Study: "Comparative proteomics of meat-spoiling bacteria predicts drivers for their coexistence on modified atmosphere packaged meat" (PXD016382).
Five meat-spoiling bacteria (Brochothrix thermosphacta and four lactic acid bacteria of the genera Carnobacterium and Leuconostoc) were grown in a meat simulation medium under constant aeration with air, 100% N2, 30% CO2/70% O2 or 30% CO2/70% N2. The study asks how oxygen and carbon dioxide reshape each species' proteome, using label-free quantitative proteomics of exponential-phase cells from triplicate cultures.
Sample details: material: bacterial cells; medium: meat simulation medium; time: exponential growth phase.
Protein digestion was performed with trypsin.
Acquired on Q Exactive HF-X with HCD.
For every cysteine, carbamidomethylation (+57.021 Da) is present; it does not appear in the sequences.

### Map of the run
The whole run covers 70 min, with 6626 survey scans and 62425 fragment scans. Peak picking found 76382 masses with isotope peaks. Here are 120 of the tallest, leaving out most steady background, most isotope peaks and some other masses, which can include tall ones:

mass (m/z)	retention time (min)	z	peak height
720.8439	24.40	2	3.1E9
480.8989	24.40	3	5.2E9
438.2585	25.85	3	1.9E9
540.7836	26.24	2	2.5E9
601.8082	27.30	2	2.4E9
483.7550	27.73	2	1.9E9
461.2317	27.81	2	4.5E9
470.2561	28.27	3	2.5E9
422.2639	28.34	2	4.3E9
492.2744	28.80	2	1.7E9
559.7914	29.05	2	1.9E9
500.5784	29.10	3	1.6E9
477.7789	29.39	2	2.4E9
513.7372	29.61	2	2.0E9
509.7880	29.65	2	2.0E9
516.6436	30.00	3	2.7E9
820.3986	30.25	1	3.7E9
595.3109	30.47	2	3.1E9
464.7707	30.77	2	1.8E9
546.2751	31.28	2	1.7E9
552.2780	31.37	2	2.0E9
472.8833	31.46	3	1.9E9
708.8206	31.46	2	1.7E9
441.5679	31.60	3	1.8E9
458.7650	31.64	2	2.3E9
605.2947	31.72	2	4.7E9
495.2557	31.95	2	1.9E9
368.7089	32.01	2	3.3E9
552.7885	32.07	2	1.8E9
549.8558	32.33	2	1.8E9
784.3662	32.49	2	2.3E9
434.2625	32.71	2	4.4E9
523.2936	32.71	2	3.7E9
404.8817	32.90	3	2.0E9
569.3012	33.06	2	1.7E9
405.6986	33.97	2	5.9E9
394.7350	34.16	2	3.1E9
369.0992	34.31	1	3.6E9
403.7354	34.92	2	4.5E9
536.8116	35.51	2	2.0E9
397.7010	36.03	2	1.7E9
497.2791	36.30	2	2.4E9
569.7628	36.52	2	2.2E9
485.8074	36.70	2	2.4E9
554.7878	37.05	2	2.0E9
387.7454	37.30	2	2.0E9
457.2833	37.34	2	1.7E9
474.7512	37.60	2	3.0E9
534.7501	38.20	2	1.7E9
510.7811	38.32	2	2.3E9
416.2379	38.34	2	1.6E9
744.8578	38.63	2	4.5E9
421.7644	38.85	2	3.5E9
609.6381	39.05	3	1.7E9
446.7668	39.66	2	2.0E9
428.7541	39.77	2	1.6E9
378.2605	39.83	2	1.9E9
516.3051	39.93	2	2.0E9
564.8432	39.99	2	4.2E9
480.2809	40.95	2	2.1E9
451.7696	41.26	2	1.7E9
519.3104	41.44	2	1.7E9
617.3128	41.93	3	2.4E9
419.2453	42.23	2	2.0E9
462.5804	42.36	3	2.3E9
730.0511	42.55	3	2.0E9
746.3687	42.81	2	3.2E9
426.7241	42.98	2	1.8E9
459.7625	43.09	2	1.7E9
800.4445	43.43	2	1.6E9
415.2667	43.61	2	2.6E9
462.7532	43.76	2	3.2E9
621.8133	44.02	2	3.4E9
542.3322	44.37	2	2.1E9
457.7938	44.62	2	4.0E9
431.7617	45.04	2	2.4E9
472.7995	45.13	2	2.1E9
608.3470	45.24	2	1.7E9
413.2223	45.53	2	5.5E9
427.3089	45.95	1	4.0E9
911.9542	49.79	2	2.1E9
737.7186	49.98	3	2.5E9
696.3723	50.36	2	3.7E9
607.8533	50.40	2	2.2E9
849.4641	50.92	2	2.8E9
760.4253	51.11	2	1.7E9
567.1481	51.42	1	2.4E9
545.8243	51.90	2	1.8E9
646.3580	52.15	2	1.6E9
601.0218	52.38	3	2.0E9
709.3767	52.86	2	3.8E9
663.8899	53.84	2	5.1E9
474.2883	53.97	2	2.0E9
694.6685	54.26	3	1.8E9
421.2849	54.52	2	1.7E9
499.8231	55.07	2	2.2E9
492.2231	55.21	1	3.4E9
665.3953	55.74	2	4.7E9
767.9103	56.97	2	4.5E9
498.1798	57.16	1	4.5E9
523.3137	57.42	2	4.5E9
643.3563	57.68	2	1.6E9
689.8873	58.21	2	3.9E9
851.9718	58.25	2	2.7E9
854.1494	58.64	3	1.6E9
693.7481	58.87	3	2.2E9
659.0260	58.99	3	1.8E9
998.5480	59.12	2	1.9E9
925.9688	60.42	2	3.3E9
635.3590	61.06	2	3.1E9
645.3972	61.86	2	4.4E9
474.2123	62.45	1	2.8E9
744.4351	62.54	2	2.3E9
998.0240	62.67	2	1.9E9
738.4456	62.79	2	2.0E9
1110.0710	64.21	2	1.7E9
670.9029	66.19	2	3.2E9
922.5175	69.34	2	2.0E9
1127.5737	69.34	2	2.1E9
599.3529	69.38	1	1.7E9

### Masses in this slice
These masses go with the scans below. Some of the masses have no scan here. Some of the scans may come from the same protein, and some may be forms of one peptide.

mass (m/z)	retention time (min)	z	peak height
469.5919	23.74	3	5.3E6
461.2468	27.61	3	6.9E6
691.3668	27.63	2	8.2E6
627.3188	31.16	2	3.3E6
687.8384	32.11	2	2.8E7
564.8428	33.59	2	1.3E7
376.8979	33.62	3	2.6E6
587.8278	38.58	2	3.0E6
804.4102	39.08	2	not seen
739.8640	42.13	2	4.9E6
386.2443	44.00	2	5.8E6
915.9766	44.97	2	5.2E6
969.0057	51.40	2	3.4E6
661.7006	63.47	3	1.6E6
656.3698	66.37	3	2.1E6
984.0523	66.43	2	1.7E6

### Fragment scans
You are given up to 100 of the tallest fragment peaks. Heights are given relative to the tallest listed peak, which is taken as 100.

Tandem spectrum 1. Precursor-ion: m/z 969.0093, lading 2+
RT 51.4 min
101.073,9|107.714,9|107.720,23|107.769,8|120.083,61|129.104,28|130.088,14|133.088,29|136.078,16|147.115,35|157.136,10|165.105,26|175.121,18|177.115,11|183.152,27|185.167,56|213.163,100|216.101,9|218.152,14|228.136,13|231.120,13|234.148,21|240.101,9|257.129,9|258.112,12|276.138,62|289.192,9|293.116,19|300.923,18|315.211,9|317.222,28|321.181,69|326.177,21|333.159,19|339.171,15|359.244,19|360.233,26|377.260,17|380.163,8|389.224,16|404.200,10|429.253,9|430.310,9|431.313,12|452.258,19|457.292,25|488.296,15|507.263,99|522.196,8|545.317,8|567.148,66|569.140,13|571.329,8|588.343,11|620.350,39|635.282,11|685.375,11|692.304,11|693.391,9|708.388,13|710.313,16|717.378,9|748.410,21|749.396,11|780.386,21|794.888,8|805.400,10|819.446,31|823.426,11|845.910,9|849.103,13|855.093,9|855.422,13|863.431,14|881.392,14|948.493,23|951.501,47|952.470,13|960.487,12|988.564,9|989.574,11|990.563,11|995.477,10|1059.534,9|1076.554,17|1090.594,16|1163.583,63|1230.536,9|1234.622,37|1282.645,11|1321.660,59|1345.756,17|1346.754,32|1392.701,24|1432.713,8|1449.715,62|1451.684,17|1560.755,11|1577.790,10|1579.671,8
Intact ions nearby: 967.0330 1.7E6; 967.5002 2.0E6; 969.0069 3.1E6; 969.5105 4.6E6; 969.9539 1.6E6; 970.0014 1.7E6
Assignments:
147.115: y_1 +K
234.148: y_2 +S
321.181: y_3 +S
507.263: y_4 +W
620.350: y_5 +I
748.410: y_6 +Q
819.446: y_7 +A
948.493: y_8 +E
1076.554: y_9 +Q
1163.583: y_10 +S
1234.622: y_11 +A
1321.660: y_12 +S
1392.701: y_13 +A
1449.715: y_14 +G
1577.790: y_15 +Q
213.163: b_2 +VL
360.233: b_3 +F
488.296: b_4 +Q
545.317: b_5 +G
129.104: y_1-18
130.088: y_1-17
1059.534: y_9-17
1560.755: y_15-17
780.386: y_15-18^2
685.375: b_7-18
185.167: a_2
960.487: p-17^2
216.101: int. SQ
240.101: int. QE-18
257.129: int. QGA
258.112: int. QE
276.138: int. FQ
333.159: int. FQG
389.224: int. LFQ
404.200: int. FQGA
101.073: imm. Q
120.083: imm. F
Interpretation: VLFQGASASQEAQIWSSK
Est. probability: 99%
Next best: -

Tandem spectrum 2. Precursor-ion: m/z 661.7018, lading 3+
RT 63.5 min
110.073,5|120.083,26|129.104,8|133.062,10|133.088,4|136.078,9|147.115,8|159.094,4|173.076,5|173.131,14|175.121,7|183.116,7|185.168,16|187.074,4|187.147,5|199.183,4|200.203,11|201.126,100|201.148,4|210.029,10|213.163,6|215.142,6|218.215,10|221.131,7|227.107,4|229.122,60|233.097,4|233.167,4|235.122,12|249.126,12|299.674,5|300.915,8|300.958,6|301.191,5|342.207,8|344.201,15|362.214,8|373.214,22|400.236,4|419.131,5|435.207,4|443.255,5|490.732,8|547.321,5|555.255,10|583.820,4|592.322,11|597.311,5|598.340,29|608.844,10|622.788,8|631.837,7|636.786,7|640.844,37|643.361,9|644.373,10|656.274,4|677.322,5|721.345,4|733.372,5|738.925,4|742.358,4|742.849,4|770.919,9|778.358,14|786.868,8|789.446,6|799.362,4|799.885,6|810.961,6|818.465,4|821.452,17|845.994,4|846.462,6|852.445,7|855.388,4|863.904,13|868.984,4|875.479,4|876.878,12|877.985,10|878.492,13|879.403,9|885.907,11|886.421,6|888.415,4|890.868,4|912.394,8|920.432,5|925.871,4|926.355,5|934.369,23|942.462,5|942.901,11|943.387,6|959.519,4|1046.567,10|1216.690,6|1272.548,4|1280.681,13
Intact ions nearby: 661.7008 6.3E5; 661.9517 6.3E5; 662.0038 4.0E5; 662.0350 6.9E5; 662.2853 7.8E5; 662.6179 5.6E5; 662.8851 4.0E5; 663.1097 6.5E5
Assignments:
147.115: y_1 +K
373.214: y_3 +PE
733.372: y_6 +NVM[+15.9949]
846.462: y_7 +L
959.519: y_8 +L
1046.567: y_9 +S
592.322: y_10^2 +H
1280.681: y_11 +P
640.844: y_11^2
770.919: y_13^2 +FL
821.452: y_14^2 +T
877.985: y_15^2 +L
229.122: b_2 +DL
342.207: b_3 +L
443.255: b_4 +T
129.104: y_1-18
1216.690: y_11-64
608.844: y_11-64^2
631.837: y_11-18^2
738.925: y_13-64^2
789.446: y_14-64^2
845.994: y_15-64^2
868.984: y_15-18^2
201.126: a_2
344.201: int. LTF-18
362.214: int. LTF
110.073: imm. H
120.083: imm. F
878.492: y_15^2+i
Interpretation: DLLTFLPHSLLNVM[+15.9949]PEK
Est. probability: 99%
Next best: -

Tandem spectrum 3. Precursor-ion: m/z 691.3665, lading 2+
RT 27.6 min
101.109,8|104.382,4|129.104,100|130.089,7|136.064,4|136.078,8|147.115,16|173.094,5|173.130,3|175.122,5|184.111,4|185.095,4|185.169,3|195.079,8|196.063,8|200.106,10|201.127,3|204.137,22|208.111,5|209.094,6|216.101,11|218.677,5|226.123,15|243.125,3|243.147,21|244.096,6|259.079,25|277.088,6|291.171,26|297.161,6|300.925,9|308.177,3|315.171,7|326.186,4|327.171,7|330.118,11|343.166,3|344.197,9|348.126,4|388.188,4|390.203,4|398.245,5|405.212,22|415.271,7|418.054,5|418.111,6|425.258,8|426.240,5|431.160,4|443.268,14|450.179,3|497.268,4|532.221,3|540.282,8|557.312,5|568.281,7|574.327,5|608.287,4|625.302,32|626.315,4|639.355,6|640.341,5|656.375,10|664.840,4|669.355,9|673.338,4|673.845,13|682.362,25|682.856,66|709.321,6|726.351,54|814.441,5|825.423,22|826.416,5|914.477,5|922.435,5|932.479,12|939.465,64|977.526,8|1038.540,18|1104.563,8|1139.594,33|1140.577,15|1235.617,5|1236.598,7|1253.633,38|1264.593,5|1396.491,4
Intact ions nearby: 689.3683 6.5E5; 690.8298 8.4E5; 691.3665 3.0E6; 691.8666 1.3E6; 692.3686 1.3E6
Assignments:
147.115: y_1 +K
204.137: y_2 +G
291.171: y_3 +S
405.212: y_4 +N
568.281: y_5 +Y
625.302: y_6 +G
726.351: y_7 +T
825.423: y_8 +V
939.465: y_9 +N
1038.540: y_10 +V
1139.594: y_11 +T
1253.633: y_12 +N
243.147: b_2 +KN
344.197: b_3 +T
443.268: b_4 +V
557.312: b_5 +N
656.375: b_6 +V
977.526: b_9 +TGY
1235.617: b_12 +NSG
129.104: y_1-18
130.089: y_1-17
388.188: y_4-17
709.321: y_7-17
922.435: y_9-17
1236.598: y_12-17
226.123: b_2-17
326.186: b_3-18
327.171: b_3-17
425.258: b_4-18
426.240: b_4-17
540.282: b_5-17
639.355: b_6-17
101.109: a_1
415.271: a_4
682.362: p-18^2
682.856: p-17^2
173.130: int. TV-28
201.127: int. TV
216.101: int. NT
297.161: int. NTV-18
315.171: int. NTV
136.078: imm. Y
Interpretation: KNTVNVTGYNSGK
Est. probability: 99%
Next best: -

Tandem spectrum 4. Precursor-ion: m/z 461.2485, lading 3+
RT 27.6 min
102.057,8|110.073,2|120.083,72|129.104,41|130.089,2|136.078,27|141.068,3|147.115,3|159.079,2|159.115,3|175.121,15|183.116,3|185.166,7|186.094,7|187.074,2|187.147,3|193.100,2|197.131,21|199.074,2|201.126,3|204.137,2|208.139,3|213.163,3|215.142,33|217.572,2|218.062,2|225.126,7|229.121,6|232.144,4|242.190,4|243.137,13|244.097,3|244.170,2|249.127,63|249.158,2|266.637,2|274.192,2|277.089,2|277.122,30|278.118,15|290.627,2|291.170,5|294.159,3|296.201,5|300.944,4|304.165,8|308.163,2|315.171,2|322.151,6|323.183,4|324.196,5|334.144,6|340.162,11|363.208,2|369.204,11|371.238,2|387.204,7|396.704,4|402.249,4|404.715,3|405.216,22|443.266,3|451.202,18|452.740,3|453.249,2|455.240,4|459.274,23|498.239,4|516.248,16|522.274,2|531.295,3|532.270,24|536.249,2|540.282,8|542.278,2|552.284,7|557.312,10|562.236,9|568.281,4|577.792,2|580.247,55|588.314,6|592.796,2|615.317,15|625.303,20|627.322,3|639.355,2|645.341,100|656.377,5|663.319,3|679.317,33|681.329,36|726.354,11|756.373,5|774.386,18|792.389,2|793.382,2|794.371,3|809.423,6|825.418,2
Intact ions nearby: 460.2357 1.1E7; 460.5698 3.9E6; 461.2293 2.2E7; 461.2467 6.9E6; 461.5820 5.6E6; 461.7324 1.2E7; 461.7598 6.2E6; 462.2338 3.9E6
Same neutral mass as scan 3, in a different charge state and at about the same time. The peaks in common include scan 3's y_1, y_2, y_3, y_4, y_5, y_6, y_7 and y_8.
Assignments:
147.115: y_1 +K
204.137: y_2 +G
291.170: y_3 +S
405.216: y_4 +N
568.281: y_5 +Y
625.303: y_6 +G
726.354: y_7 +T
825.418: y_8 +V
627.322: y_12^2
443.266: b_4
557.312: b_5 +N
656.377: b_6 +V
129.104: y_1-18
130.089: y_1-17
387.204: y_4-18
540.282: b_5-17
639.355: b_6-17
455.240: p-18^3
136.078: imm. Y
Interpretation: KNTVNVTGYNSGK
Est. probability: 90%
Next best: -
Probably co-isolated: FEGEGGAVR/2 at m/z 461.23, with y_1 175.121, y_2 274.192, b_2 277.122, b_3 334.144, y_4 402.249, y_5 459.274, y_6 588.314, y_7 645.341, y_8 774.386

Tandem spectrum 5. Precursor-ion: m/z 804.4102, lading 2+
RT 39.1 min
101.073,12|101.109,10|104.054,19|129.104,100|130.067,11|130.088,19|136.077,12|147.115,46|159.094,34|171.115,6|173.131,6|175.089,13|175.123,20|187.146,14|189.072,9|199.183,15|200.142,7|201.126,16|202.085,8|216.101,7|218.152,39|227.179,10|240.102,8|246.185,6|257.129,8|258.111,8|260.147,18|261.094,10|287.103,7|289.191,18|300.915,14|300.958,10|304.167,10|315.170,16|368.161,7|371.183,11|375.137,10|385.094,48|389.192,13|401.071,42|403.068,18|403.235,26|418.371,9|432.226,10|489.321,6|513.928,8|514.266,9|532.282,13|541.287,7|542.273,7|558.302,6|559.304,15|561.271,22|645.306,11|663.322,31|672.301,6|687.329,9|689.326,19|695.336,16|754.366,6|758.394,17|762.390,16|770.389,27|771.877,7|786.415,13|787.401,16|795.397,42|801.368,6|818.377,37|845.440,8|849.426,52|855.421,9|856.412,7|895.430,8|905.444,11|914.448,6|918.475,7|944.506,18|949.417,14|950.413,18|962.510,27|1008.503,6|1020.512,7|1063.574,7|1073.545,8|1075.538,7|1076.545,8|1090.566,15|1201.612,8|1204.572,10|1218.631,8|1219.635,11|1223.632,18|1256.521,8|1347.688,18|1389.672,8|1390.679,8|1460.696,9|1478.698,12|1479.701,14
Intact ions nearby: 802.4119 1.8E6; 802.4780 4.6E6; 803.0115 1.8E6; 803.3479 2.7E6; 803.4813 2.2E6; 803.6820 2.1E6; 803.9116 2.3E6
Assignments:
147.115: y_1 +K
218.152: y_2 +A
289.191: y_3 +A
403.235: y_4 +N
532.282: y_5 +E
663.322: y_6 +M
762.390: y_7 +V
849.426: y_8 +S
962.510: y_9 +L
1090.566: y_10 +Q
1218.631: y_11 +Q
1347.688: y_12 +E
1478.698: y_13 +M
260.147: b_2 +KM
389.192: b_3 +E
645.306: b_5 +QQ
758.394: b_6 +L
845.440: b_7 +S
944.506: b_8 +V
1075.538: b_9 +M
1204.572: b_10 +E
1389.672: b_12 +NA
695.336: b_12^2
1460.696: b_13 +A
129.104: y_1-18
130.088: y_1-17
200.142: y_2-18
201.126: y_2-17
514.266: y_5-18
1073.545: y_10-17
1201.612: y_11-17
371.183: b_3-18
101.109: a_1
795.397: p-17^2
257.129: int. NAA
375.137: int. MEN
101.073: imm. Q
104.054: imm. M
1076.545: b_9+i
1219.635: y_11+i
1390.679: b_12+i
1479.701: y_13+i
Interpretation: KMEQQLSVMENAAK isolated at M+1
Est. probability: 99%
Next best: -

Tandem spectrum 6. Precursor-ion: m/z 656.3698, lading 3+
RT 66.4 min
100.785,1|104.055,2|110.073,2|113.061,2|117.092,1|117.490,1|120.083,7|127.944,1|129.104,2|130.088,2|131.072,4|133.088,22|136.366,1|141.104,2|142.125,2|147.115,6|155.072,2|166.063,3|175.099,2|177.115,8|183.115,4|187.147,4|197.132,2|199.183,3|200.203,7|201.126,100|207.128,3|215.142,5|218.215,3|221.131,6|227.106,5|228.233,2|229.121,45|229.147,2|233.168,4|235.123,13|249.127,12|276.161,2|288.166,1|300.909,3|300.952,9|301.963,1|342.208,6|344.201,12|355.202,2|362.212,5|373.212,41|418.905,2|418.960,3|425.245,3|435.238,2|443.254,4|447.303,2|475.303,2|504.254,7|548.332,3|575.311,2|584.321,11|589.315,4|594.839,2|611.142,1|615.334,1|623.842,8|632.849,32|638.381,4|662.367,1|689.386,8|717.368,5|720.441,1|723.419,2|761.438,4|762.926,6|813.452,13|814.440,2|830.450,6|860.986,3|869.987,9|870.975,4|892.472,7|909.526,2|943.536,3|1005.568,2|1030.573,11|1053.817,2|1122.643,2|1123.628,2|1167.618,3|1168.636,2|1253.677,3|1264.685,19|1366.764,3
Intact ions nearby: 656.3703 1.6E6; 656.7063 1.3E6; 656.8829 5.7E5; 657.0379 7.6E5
Against scan 2, the neutral mass is about 16.00 Da lighter. Recurring here: scan 2's b_2, b_3, b_4, y_1 and y_3. Shifted by that mass, divided by the ion's charge: that scan's y_6 to 717.368, y_7 to 830.450, y_8 to 943.536, y_9 to 1030.573, y_10^2 to 584.321.
Assignments:
147.115: y_1 +K
276.161: y_2 +E
373.212: y_3 +P
504.254: y_4 +M
717.368: y_6 +NV
830.450: y_7 +L
943.536: y_8 +L
1030.573: y_9 +S
1167.618: y_10 +H
584.321: y_10^2
1264.685: y_11 +P
632.849: y_11^2
689.386: y_12^2 +L
762.926: y_13^2 +F
813.452: y_14^2 +T
869.987: y_15^2 +L
229.121: b_2 +DL
342.208: b_3 +L
443.254: b_4 +T
129.104: y_1-18
130.088: y_1-17
355.202: y_3-18
575.311: y_10-18^2
623.842: y_11-18^2
860.986: y_15-18^2
425.245: b_4-18
723.419: b_13-18^2
201.126: a_2
187.147: int. LT-28
197.132: int. LT-18
207.128: int. PH-28
215.142: int. LT
221.131: int. TF-28
227.106: int. PE
235.123: int. PH
249.127: int. TF
344.201: int. LTF-18
362.212: int. LTF
435.238: int. LPHS
662.367: int. PHSLLN
104.055: imm. M
110.073: imm. H
120.083: imm. F
Interpretation: DLLTFLPHSLLNVMPEK
Est. probability: 99%
Next best: -

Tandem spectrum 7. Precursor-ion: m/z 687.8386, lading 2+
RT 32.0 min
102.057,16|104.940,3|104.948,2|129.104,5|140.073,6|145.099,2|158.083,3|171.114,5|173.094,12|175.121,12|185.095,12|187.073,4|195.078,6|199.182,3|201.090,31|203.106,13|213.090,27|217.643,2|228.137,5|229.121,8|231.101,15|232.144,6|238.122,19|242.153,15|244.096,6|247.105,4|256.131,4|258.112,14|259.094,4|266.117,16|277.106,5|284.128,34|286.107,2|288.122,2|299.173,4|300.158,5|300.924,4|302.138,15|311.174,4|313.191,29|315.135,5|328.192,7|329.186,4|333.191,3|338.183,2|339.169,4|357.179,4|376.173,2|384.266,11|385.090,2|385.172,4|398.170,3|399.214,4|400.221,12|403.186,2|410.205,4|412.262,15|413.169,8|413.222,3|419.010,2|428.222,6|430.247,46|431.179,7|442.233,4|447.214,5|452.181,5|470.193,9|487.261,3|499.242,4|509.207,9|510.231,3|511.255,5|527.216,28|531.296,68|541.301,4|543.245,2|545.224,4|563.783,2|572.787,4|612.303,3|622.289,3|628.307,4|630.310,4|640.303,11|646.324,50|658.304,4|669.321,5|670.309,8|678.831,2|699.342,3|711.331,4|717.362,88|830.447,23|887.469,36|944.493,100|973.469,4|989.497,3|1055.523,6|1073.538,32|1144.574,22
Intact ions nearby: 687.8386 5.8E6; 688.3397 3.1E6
Assignments:
175.121: y_1 +R
232.144: y_2 +G
333.191: y_3 +T
430.247: y_4 +P
531.296: y_5 +T
646.324: y_6 +D
717.362: y_7 +A
830.447: y_8 +L
887.469: y_9 +G
944.493: y_10 +G
1073.538: y_11 +E
1144.574: y_12 +A
572.787: y_12^2
231.101: b_2 +ET
302.138: b_3 +A
431.179: b_4 +E
545.224: b_6 +GG
413.222: y_4-17
628.307: y_6-18
1055.523: y_11-18
563.783: y_12-18^2
213.090: b_2-18
284.128: b_3-18
413.169: b_4-18
470.193: b_5-18
527.216: b_6-18
640.303: b_7-18
102.057: a_1
203.106: a_2
403.186: a_4
678.831: p-18^2
145.099: int. TA-28
171.114: int. GL
173.094: int. TA
187.073: int. EG
201.090: int. AE
228.137: int. GGL
238.122: int. PTG-18
242.153: int. GLA
244.096: int. EGG
256.131: int. PTG
258.112: int. AEG
288.122: int. ADT
299.173: int. GGLA
300.158: int. LAD
315.135: int. AEGG
357.179: int. EGGL
Interpretation: ETAEGGLADTPTGR
Est. probability: 99%
Next best: -

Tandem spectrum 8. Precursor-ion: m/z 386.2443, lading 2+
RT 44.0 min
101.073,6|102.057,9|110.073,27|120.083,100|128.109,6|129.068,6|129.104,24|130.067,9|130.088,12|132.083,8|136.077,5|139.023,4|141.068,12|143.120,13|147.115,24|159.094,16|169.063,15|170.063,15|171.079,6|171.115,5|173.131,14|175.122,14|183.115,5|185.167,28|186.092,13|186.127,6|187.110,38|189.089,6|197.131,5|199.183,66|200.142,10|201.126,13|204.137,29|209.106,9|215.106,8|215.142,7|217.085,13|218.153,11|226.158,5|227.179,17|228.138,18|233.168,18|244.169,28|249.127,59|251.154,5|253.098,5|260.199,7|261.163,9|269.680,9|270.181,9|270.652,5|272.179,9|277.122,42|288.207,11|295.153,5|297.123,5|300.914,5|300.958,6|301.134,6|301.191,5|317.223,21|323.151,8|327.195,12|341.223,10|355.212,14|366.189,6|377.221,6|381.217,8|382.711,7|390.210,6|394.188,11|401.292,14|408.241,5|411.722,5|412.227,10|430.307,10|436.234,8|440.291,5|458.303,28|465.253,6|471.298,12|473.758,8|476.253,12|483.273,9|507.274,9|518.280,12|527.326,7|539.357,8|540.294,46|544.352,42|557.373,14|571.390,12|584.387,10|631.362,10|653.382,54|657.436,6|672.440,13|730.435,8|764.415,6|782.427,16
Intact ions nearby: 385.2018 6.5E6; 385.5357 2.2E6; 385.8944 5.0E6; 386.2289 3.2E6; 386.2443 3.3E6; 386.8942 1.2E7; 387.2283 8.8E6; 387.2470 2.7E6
Assignments:
147.115: y_1 +K
204.137: y_2 +G
317.223: y_3 +L
430.307: y_4 +L
544.352: y_5 +N
657.436: y_6 +I
228.138: b_3 +GGI
129.104: y_1-18
130.088: y_1-17
186.127: y_2-18
187.110: y_2-17
527.326: y_5-17
200.142: a_3
Interpretation: GGINLLGK
Est. probability: 99%
Next best: -
Probably co-isolated: IIFELGGAHAK/3 at m/z 385.89, with y_2 218.153, b_2 227.179, y_3 355.212, y_5 483.273, y_6 540.294, y_7 653.382, y_8 782.427

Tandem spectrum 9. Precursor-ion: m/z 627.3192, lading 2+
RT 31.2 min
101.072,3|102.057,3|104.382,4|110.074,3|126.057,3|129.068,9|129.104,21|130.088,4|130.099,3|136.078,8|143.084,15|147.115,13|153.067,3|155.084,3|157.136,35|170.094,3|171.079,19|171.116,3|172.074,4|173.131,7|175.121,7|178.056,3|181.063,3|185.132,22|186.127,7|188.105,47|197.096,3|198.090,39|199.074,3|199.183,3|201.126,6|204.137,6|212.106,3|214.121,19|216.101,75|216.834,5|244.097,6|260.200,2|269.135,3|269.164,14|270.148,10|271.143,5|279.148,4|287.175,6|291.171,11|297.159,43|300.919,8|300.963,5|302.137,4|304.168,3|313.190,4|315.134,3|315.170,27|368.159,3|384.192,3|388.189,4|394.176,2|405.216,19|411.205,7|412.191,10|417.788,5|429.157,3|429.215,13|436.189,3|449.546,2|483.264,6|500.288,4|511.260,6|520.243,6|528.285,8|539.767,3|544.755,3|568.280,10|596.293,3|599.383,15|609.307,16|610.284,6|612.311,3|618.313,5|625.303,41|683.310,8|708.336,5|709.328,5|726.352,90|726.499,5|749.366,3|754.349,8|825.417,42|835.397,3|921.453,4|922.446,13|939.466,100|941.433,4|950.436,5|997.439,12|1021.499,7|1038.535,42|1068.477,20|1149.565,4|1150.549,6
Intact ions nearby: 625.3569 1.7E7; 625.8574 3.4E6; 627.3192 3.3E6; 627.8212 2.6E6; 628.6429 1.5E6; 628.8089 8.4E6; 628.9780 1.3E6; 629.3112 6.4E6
Against scan 3, this peptide measures about 128.09 Da lighter. Recurring here: that scan's y_3, y_4, y_5, y_6, y_7, y_8, y_9 and y_10. Shifted by that mass: scan 3's b_3 to 216.101 (b_2 here), b_4 to 315.170 (b_3 here), b_5 to 429.215 (b_4 here), b_6 to 528.285 (b_5 here).
Assignments:
147.115: y_1 +K
204.137: y_2 +G
291.171: y_3 +S
405.216: y_4 +N
568.280: y_5 +Y
625.303: y_6 +G
726.352: y_7 +T
825.417: y_8 +V
939.466: y_9 +N
1038.535: y_10 +V
216.101: b_2 +NT
315.170: b_3 +V
429.215: b_4 +N
528.285: b_5 +V
129.104: y_1-18
130.088: y_1-17
186.127: y_2-18
388.189: y_4-17
708.336: y_7-18
709.328: y_7-17
921.453: y_9-18
922.446: y_9-17
198.090: b_2-18
199.074: b_2-17
297.159: b_3-18
411.205: b_4-18
412.191: b_4-17
511.260: b_5-17
612.311: b_6-17
188.105: a_2
287.175: a_3
500.288: a_5
618.313: p-18^2
173.131: int. TV-28
201.126: int. TV
214.121: int. VN
313.190: int. VNV
436.189: int. TGYN
136.078: imm. Y
Interpretation: NTVNVTGYNSGK
Est. probability: 99%
Next best: -

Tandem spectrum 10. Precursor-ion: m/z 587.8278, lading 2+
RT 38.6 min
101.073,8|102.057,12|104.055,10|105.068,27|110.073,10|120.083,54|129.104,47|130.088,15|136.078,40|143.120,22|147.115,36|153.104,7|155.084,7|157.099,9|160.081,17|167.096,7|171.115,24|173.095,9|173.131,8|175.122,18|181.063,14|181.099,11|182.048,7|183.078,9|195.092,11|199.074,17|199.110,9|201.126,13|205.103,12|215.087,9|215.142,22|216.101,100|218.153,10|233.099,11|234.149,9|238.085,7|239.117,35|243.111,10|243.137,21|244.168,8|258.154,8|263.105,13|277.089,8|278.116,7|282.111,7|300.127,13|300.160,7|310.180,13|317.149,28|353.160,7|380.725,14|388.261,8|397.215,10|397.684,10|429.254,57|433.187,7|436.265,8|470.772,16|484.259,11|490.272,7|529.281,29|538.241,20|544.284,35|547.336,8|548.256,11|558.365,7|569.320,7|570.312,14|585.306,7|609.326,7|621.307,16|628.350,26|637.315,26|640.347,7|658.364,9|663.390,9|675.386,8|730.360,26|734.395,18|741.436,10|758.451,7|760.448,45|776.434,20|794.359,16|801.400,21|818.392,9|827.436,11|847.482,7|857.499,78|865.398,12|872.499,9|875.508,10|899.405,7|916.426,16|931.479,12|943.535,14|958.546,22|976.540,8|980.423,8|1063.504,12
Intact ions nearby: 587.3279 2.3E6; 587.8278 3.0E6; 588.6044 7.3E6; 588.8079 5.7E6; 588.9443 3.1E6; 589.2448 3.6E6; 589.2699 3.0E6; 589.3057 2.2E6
Assignments:
147.115: y_1 +K
218.153: y_2 +A
436.265: y_4 +FA
663.390: y_7 +GAV
760.448: y_8 +P
380.725: y_8^2
857.499: y_9 +P
429.254: y_9^2
958.546: y_10 +T
216.101: b_2 +SQ
317.149: b_3 +T
129.104: y_1-18
130.088: y_1-17
201.126: y_2-17
470.772: y_10-18^2
199.074: b_2-17
300.127: b_3-17
621.307: b_7-18
569.320: int. PPGAVF
101.073: imm. Q
120.083: imm. F
Interpretation: SQTPPGAVFAAK isolated at M+1
Est. probability: 99%
Next best: -

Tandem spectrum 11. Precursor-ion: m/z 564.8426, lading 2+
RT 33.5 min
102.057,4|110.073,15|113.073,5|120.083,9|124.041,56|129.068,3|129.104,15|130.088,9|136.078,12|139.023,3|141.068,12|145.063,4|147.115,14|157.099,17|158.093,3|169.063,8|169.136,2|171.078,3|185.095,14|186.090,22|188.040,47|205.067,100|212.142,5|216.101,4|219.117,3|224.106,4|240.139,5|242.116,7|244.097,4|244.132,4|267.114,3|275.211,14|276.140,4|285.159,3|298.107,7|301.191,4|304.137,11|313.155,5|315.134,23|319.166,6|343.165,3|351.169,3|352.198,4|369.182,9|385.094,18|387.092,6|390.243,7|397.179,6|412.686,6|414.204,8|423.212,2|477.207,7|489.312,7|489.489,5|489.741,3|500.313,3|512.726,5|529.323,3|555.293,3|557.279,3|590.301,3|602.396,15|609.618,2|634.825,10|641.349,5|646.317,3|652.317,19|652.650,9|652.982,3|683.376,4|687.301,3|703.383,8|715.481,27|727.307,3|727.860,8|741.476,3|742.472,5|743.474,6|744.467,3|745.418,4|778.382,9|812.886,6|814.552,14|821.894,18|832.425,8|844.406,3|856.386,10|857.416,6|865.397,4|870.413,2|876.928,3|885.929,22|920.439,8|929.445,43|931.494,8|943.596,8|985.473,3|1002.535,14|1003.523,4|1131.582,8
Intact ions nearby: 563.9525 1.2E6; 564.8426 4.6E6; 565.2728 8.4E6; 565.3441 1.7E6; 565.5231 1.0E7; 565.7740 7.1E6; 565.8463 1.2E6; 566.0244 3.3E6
Assignments:
147.115: y_1 +K
275.211: y_2 +K
390.243: y_3 +D
489.312: y_4 +V
602.396: y_5 +L
715.481: y_6 +I
814.552: y_7 +V
943.596: y_8 +E
529.323: y_9^2 +N
186.090: b_2 +AN
315.134: b_3 +E
414.204: b_4 +V
129.104: y_1-18
130.088: y_1-17
169.063: b_2-17
298.107: b_3-17
397.179: b_4-17
158.093: a_2
102.057: imm. E
Interpretation: ANEVILVDKK
Est. probability: 99%
Next best: -
Probably co-isolated: GM[+15.9949]VPSGASTGEHEAVELRDGDK/4 at m/z 565.27, with b_2 205.067, b_3 304.137, y_3 319.166, y_5 590.301, y_6 703.383, y_7 832.425, y_8 931.494, y_9 1002.535, y_10 1131.582

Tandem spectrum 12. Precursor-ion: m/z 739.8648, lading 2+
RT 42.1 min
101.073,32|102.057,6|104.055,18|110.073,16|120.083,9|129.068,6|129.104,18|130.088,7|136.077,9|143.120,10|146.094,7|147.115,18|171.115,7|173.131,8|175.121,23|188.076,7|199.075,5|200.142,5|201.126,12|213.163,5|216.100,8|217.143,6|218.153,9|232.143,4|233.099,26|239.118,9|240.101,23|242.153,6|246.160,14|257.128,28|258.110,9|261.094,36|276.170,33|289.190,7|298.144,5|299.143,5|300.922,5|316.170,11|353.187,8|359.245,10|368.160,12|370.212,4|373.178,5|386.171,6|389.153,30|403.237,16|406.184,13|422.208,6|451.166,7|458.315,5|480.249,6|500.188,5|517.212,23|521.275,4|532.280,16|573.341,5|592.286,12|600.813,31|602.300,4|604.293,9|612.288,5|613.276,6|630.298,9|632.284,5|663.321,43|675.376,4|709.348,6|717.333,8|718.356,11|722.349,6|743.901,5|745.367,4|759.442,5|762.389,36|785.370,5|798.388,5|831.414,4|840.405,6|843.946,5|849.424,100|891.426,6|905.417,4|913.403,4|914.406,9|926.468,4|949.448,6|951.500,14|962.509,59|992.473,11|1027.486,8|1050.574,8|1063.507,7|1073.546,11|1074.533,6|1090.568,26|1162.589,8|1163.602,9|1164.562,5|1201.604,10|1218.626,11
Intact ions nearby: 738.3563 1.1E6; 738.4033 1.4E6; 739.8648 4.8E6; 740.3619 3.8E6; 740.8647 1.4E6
Assignments:
147.115: y_1 +K
218.153: y_2 +A
289.190: y_3 +A
403.237: y_4 +N
532.280: y_5 +E
663.321: y_6 +M
762.389: y_7 +V
849.424: y_8 +S
962.509: y_9 +L
1090.568: y_10 +Q
1218.626: y_11 +Q
261.094: b_2 +ME
389.153: b_3 +Q
517.212: b_4 +Q
630.298: b_5 +L
717.333: b_6 +S
129.104: y_1-18
130.088: y_1-17
200.142: y_2-18
201.126: y_2-17
745.367: y_7-17
831.414: y_8-18
1073.546: y_10-17
1201.604: y_11-17
600.813: y_11-18^2
500.188: b_4-17
612.288: b_5-18
613.276: b_5-17
798.388: b_7-18
233.099: a_2
602.300: a_5
240.101: int. EQ-18
242.153: int. QL
257.128: int. QQ
258.110: int. EQ
368.160: int. EQQ-18
370.212: int. QQL
386.171: int. EQQ
101.073: imm. Q
102.057: imm. E
104.055: imm. M
Interpretation: MEQQLSVMENAAK
Est. probability: 99%
Next best: -

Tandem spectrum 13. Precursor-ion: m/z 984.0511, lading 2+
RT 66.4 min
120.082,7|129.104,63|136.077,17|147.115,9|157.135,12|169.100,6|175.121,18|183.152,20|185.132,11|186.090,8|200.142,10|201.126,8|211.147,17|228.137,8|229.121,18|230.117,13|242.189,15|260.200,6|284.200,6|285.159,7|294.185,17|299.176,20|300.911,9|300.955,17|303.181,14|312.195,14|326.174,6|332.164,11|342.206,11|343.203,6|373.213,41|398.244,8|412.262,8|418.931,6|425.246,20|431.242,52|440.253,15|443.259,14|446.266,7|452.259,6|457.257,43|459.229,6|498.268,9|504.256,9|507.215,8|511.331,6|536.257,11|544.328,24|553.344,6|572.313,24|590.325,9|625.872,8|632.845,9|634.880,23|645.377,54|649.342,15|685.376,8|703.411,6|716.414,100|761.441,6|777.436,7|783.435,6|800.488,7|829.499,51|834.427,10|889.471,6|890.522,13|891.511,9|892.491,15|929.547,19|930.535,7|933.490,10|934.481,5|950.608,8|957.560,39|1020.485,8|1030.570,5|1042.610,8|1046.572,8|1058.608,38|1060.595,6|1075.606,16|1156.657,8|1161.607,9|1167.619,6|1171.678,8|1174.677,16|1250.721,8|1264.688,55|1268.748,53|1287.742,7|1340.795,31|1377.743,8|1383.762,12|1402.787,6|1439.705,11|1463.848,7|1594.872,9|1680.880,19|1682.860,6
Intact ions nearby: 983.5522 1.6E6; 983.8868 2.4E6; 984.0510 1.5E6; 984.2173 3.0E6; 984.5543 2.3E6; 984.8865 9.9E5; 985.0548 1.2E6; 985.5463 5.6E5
The same neutral mass as scan 6, in a different charge state and at about the same time. Recurring here: scan 6's b_4, y_1, y_3, y_4, y_9, y_10, y_11 and y_11^2.
Assignments:
147.115: y_1 +K
373.213: y_3 +PE
504.256: y_4 +M
1030.570: y_9
1167.619: y_10 +H
1264.688: y_11 +P
632.845: y_11^2
229.121: b_2 +DL
342.206: b_3 +L
443.259: b_4 +T
590.325: b_5 +F
703.411: b_6 +L
1250.721: b_11
625.872: b_11^2
1463.848: b_13 +NV
1594.872: b_14 +M
129.104: y_1-18
425.246: b_4-18
572.313: b_5-18
201.126: a_2
120.082: imm. F
Interpretation: DLLTFLPHSLLNVMPEK
Est. probability: 99%
Next best: -

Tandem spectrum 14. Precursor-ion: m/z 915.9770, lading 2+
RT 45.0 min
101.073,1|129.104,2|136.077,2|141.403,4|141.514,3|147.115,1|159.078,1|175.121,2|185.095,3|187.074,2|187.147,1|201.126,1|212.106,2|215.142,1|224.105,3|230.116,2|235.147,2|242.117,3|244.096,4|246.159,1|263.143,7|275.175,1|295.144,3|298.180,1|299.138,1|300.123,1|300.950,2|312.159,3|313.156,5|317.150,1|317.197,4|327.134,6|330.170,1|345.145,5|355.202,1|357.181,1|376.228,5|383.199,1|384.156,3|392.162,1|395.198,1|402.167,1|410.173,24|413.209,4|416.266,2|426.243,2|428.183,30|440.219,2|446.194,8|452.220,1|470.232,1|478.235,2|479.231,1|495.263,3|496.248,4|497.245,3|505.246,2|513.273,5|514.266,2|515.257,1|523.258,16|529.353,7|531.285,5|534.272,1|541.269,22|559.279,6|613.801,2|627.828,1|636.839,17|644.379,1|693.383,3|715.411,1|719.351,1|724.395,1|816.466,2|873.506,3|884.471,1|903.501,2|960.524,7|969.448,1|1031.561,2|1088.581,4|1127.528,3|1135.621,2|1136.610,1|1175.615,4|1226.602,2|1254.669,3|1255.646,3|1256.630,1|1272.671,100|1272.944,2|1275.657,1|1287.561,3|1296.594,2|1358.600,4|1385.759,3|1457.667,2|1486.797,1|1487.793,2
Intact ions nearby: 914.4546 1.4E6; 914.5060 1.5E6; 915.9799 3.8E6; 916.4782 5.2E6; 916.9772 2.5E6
Assignments:
175.121: y_1 +R
246.159: y_2 +A
317.197: y_3 +A
416.266: y_4 +V
529.353: y_5 +L
644.379: y_6 +D
816.466: y_8 +TA
903.501: y_9 +S
960.524: y_10 +G
1031.561: y_11 +A
1088.581: y_12 +G
1175.615: y_13 +S
1272.671: y_14 +P
636.839: y_14^2
1385.759: y_15 +I
693.383: y_15^2
1486.797: y_16 +T
187.074: b_2 +DA
244.096: b_3 +G
345.145: b_4 +T
446.194: b_5 +T
559.279: b_6 +I
1254.669: y_14-18
1255.646: y_14-17
627.828: y_14-18^2
327.134: b_4-18
428.183: b_5-18
541.269: b_6-18
159.078: a_2
317.150: a_4
531.285: a_6
185.095: int. PS
187.147: int. TI-28
212.106: int. AGT-18
215.142: int. TI
224.105: int. PSG-18
230.116: int. AGT
242.117: int. PSG
298.180: int. IPS
313.156: int. PSGA
355.202: int. IPSG
1487.793: y_16+i
Interpretation: DAGTTIPSGAGSTADLVAAR
Est. probability: 99%
Next best: -

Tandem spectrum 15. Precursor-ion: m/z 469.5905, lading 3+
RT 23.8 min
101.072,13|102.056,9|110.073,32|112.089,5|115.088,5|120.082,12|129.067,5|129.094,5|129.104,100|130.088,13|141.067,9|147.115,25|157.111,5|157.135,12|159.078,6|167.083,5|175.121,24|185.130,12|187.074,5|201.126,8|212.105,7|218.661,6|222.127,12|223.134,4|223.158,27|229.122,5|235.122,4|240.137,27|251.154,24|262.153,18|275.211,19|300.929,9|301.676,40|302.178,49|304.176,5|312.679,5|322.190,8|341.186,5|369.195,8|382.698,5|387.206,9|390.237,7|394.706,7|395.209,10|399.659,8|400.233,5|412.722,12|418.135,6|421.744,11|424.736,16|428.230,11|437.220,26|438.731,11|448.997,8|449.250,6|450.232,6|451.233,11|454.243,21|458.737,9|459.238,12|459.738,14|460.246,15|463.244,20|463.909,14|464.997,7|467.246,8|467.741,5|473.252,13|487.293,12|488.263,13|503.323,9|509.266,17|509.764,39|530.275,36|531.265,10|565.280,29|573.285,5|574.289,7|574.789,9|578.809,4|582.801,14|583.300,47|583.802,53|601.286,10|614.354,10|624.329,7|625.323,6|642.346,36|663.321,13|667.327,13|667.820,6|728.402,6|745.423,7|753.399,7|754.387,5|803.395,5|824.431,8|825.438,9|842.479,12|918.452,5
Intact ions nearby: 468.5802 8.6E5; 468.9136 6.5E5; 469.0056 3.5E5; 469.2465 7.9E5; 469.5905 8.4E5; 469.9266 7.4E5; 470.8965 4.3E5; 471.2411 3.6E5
Assignments:
147.115: y_1 +K
390.237: y_3 +KD
503.323: y_4 +I
745.423: y_6 +NQ
842.479: y_7 +P
421.744: y_7^2
578.809: y_10^2 +ADQ
251.154: b_2 +HI
322.190: b_3 +A
437.220: b_4 +D
565.280: b_5 +Q
509.266: b_9^2
129.104: y_1-18
130.088: y_1-17
614.354: y_5-17
728.402: y_6-17
304.176: b_3-18
223.158: a_2
463.909: p-17^3
101.072: imm. Q
110.073: imm. H
Interpretation: HIADQPNQIKDK
Est. probability: 98%
Next best: -

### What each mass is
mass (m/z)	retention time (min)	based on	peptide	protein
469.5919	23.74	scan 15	HIADQPNQIKDK	rnhC
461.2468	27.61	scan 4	KNTVNVTGYNSGK	rnhC
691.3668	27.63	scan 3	KNTVNVTGYNSGK	rnhC
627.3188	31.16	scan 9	NTVNVTGYNSGK	rnhC
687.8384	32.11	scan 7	ETAEGGLADTPTGR	sdaAA
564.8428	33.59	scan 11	ANEVILVDKK	rnhC
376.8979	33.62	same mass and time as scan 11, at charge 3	ANEVILVDKK	rnhC
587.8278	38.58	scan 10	SQTPPGAVFAAK isolated at M+1	rnhC
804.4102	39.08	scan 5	KMEQQLSVMENAAK isolated at M+1	sdaAA
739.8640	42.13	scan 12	MEQQLSVMENAAK	sdaAA
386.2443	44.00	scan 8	GGINLLGK	rnhC
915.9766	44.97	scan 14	DAGTTIPSGAGSTADLVAAR	rnhC
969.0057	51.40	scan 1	VLFQGASASQEAQIWSSK	rnhC
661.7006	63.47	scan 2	DLLTFLPHSLLNVM[+15.9949]PEK	rnhC
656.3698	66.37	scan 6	DLLTFLPHSLLNVMPEK	rnhC
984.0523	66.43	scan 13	DLLTFLPHSLLNVMPEK	rnhC

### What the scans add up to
- Scans 1, 2, 3, 4, 6, 8, 9, 10, 11, 13, 14 and 15: 9 peptides of Ribonuclease HIII (rnhC, A0AAW9K1T3). These scans cover residues 2-11, 26-68, 152-168, 219-230, 265-284 and 289-296 of its 317 residues.
- Scans 5, 7 and 12: 3 peptides of L-serine dehydratase (sdaAA, A0AAW9K9X0). These scans cover residues 40-53 and 266-279 of its 290 residues.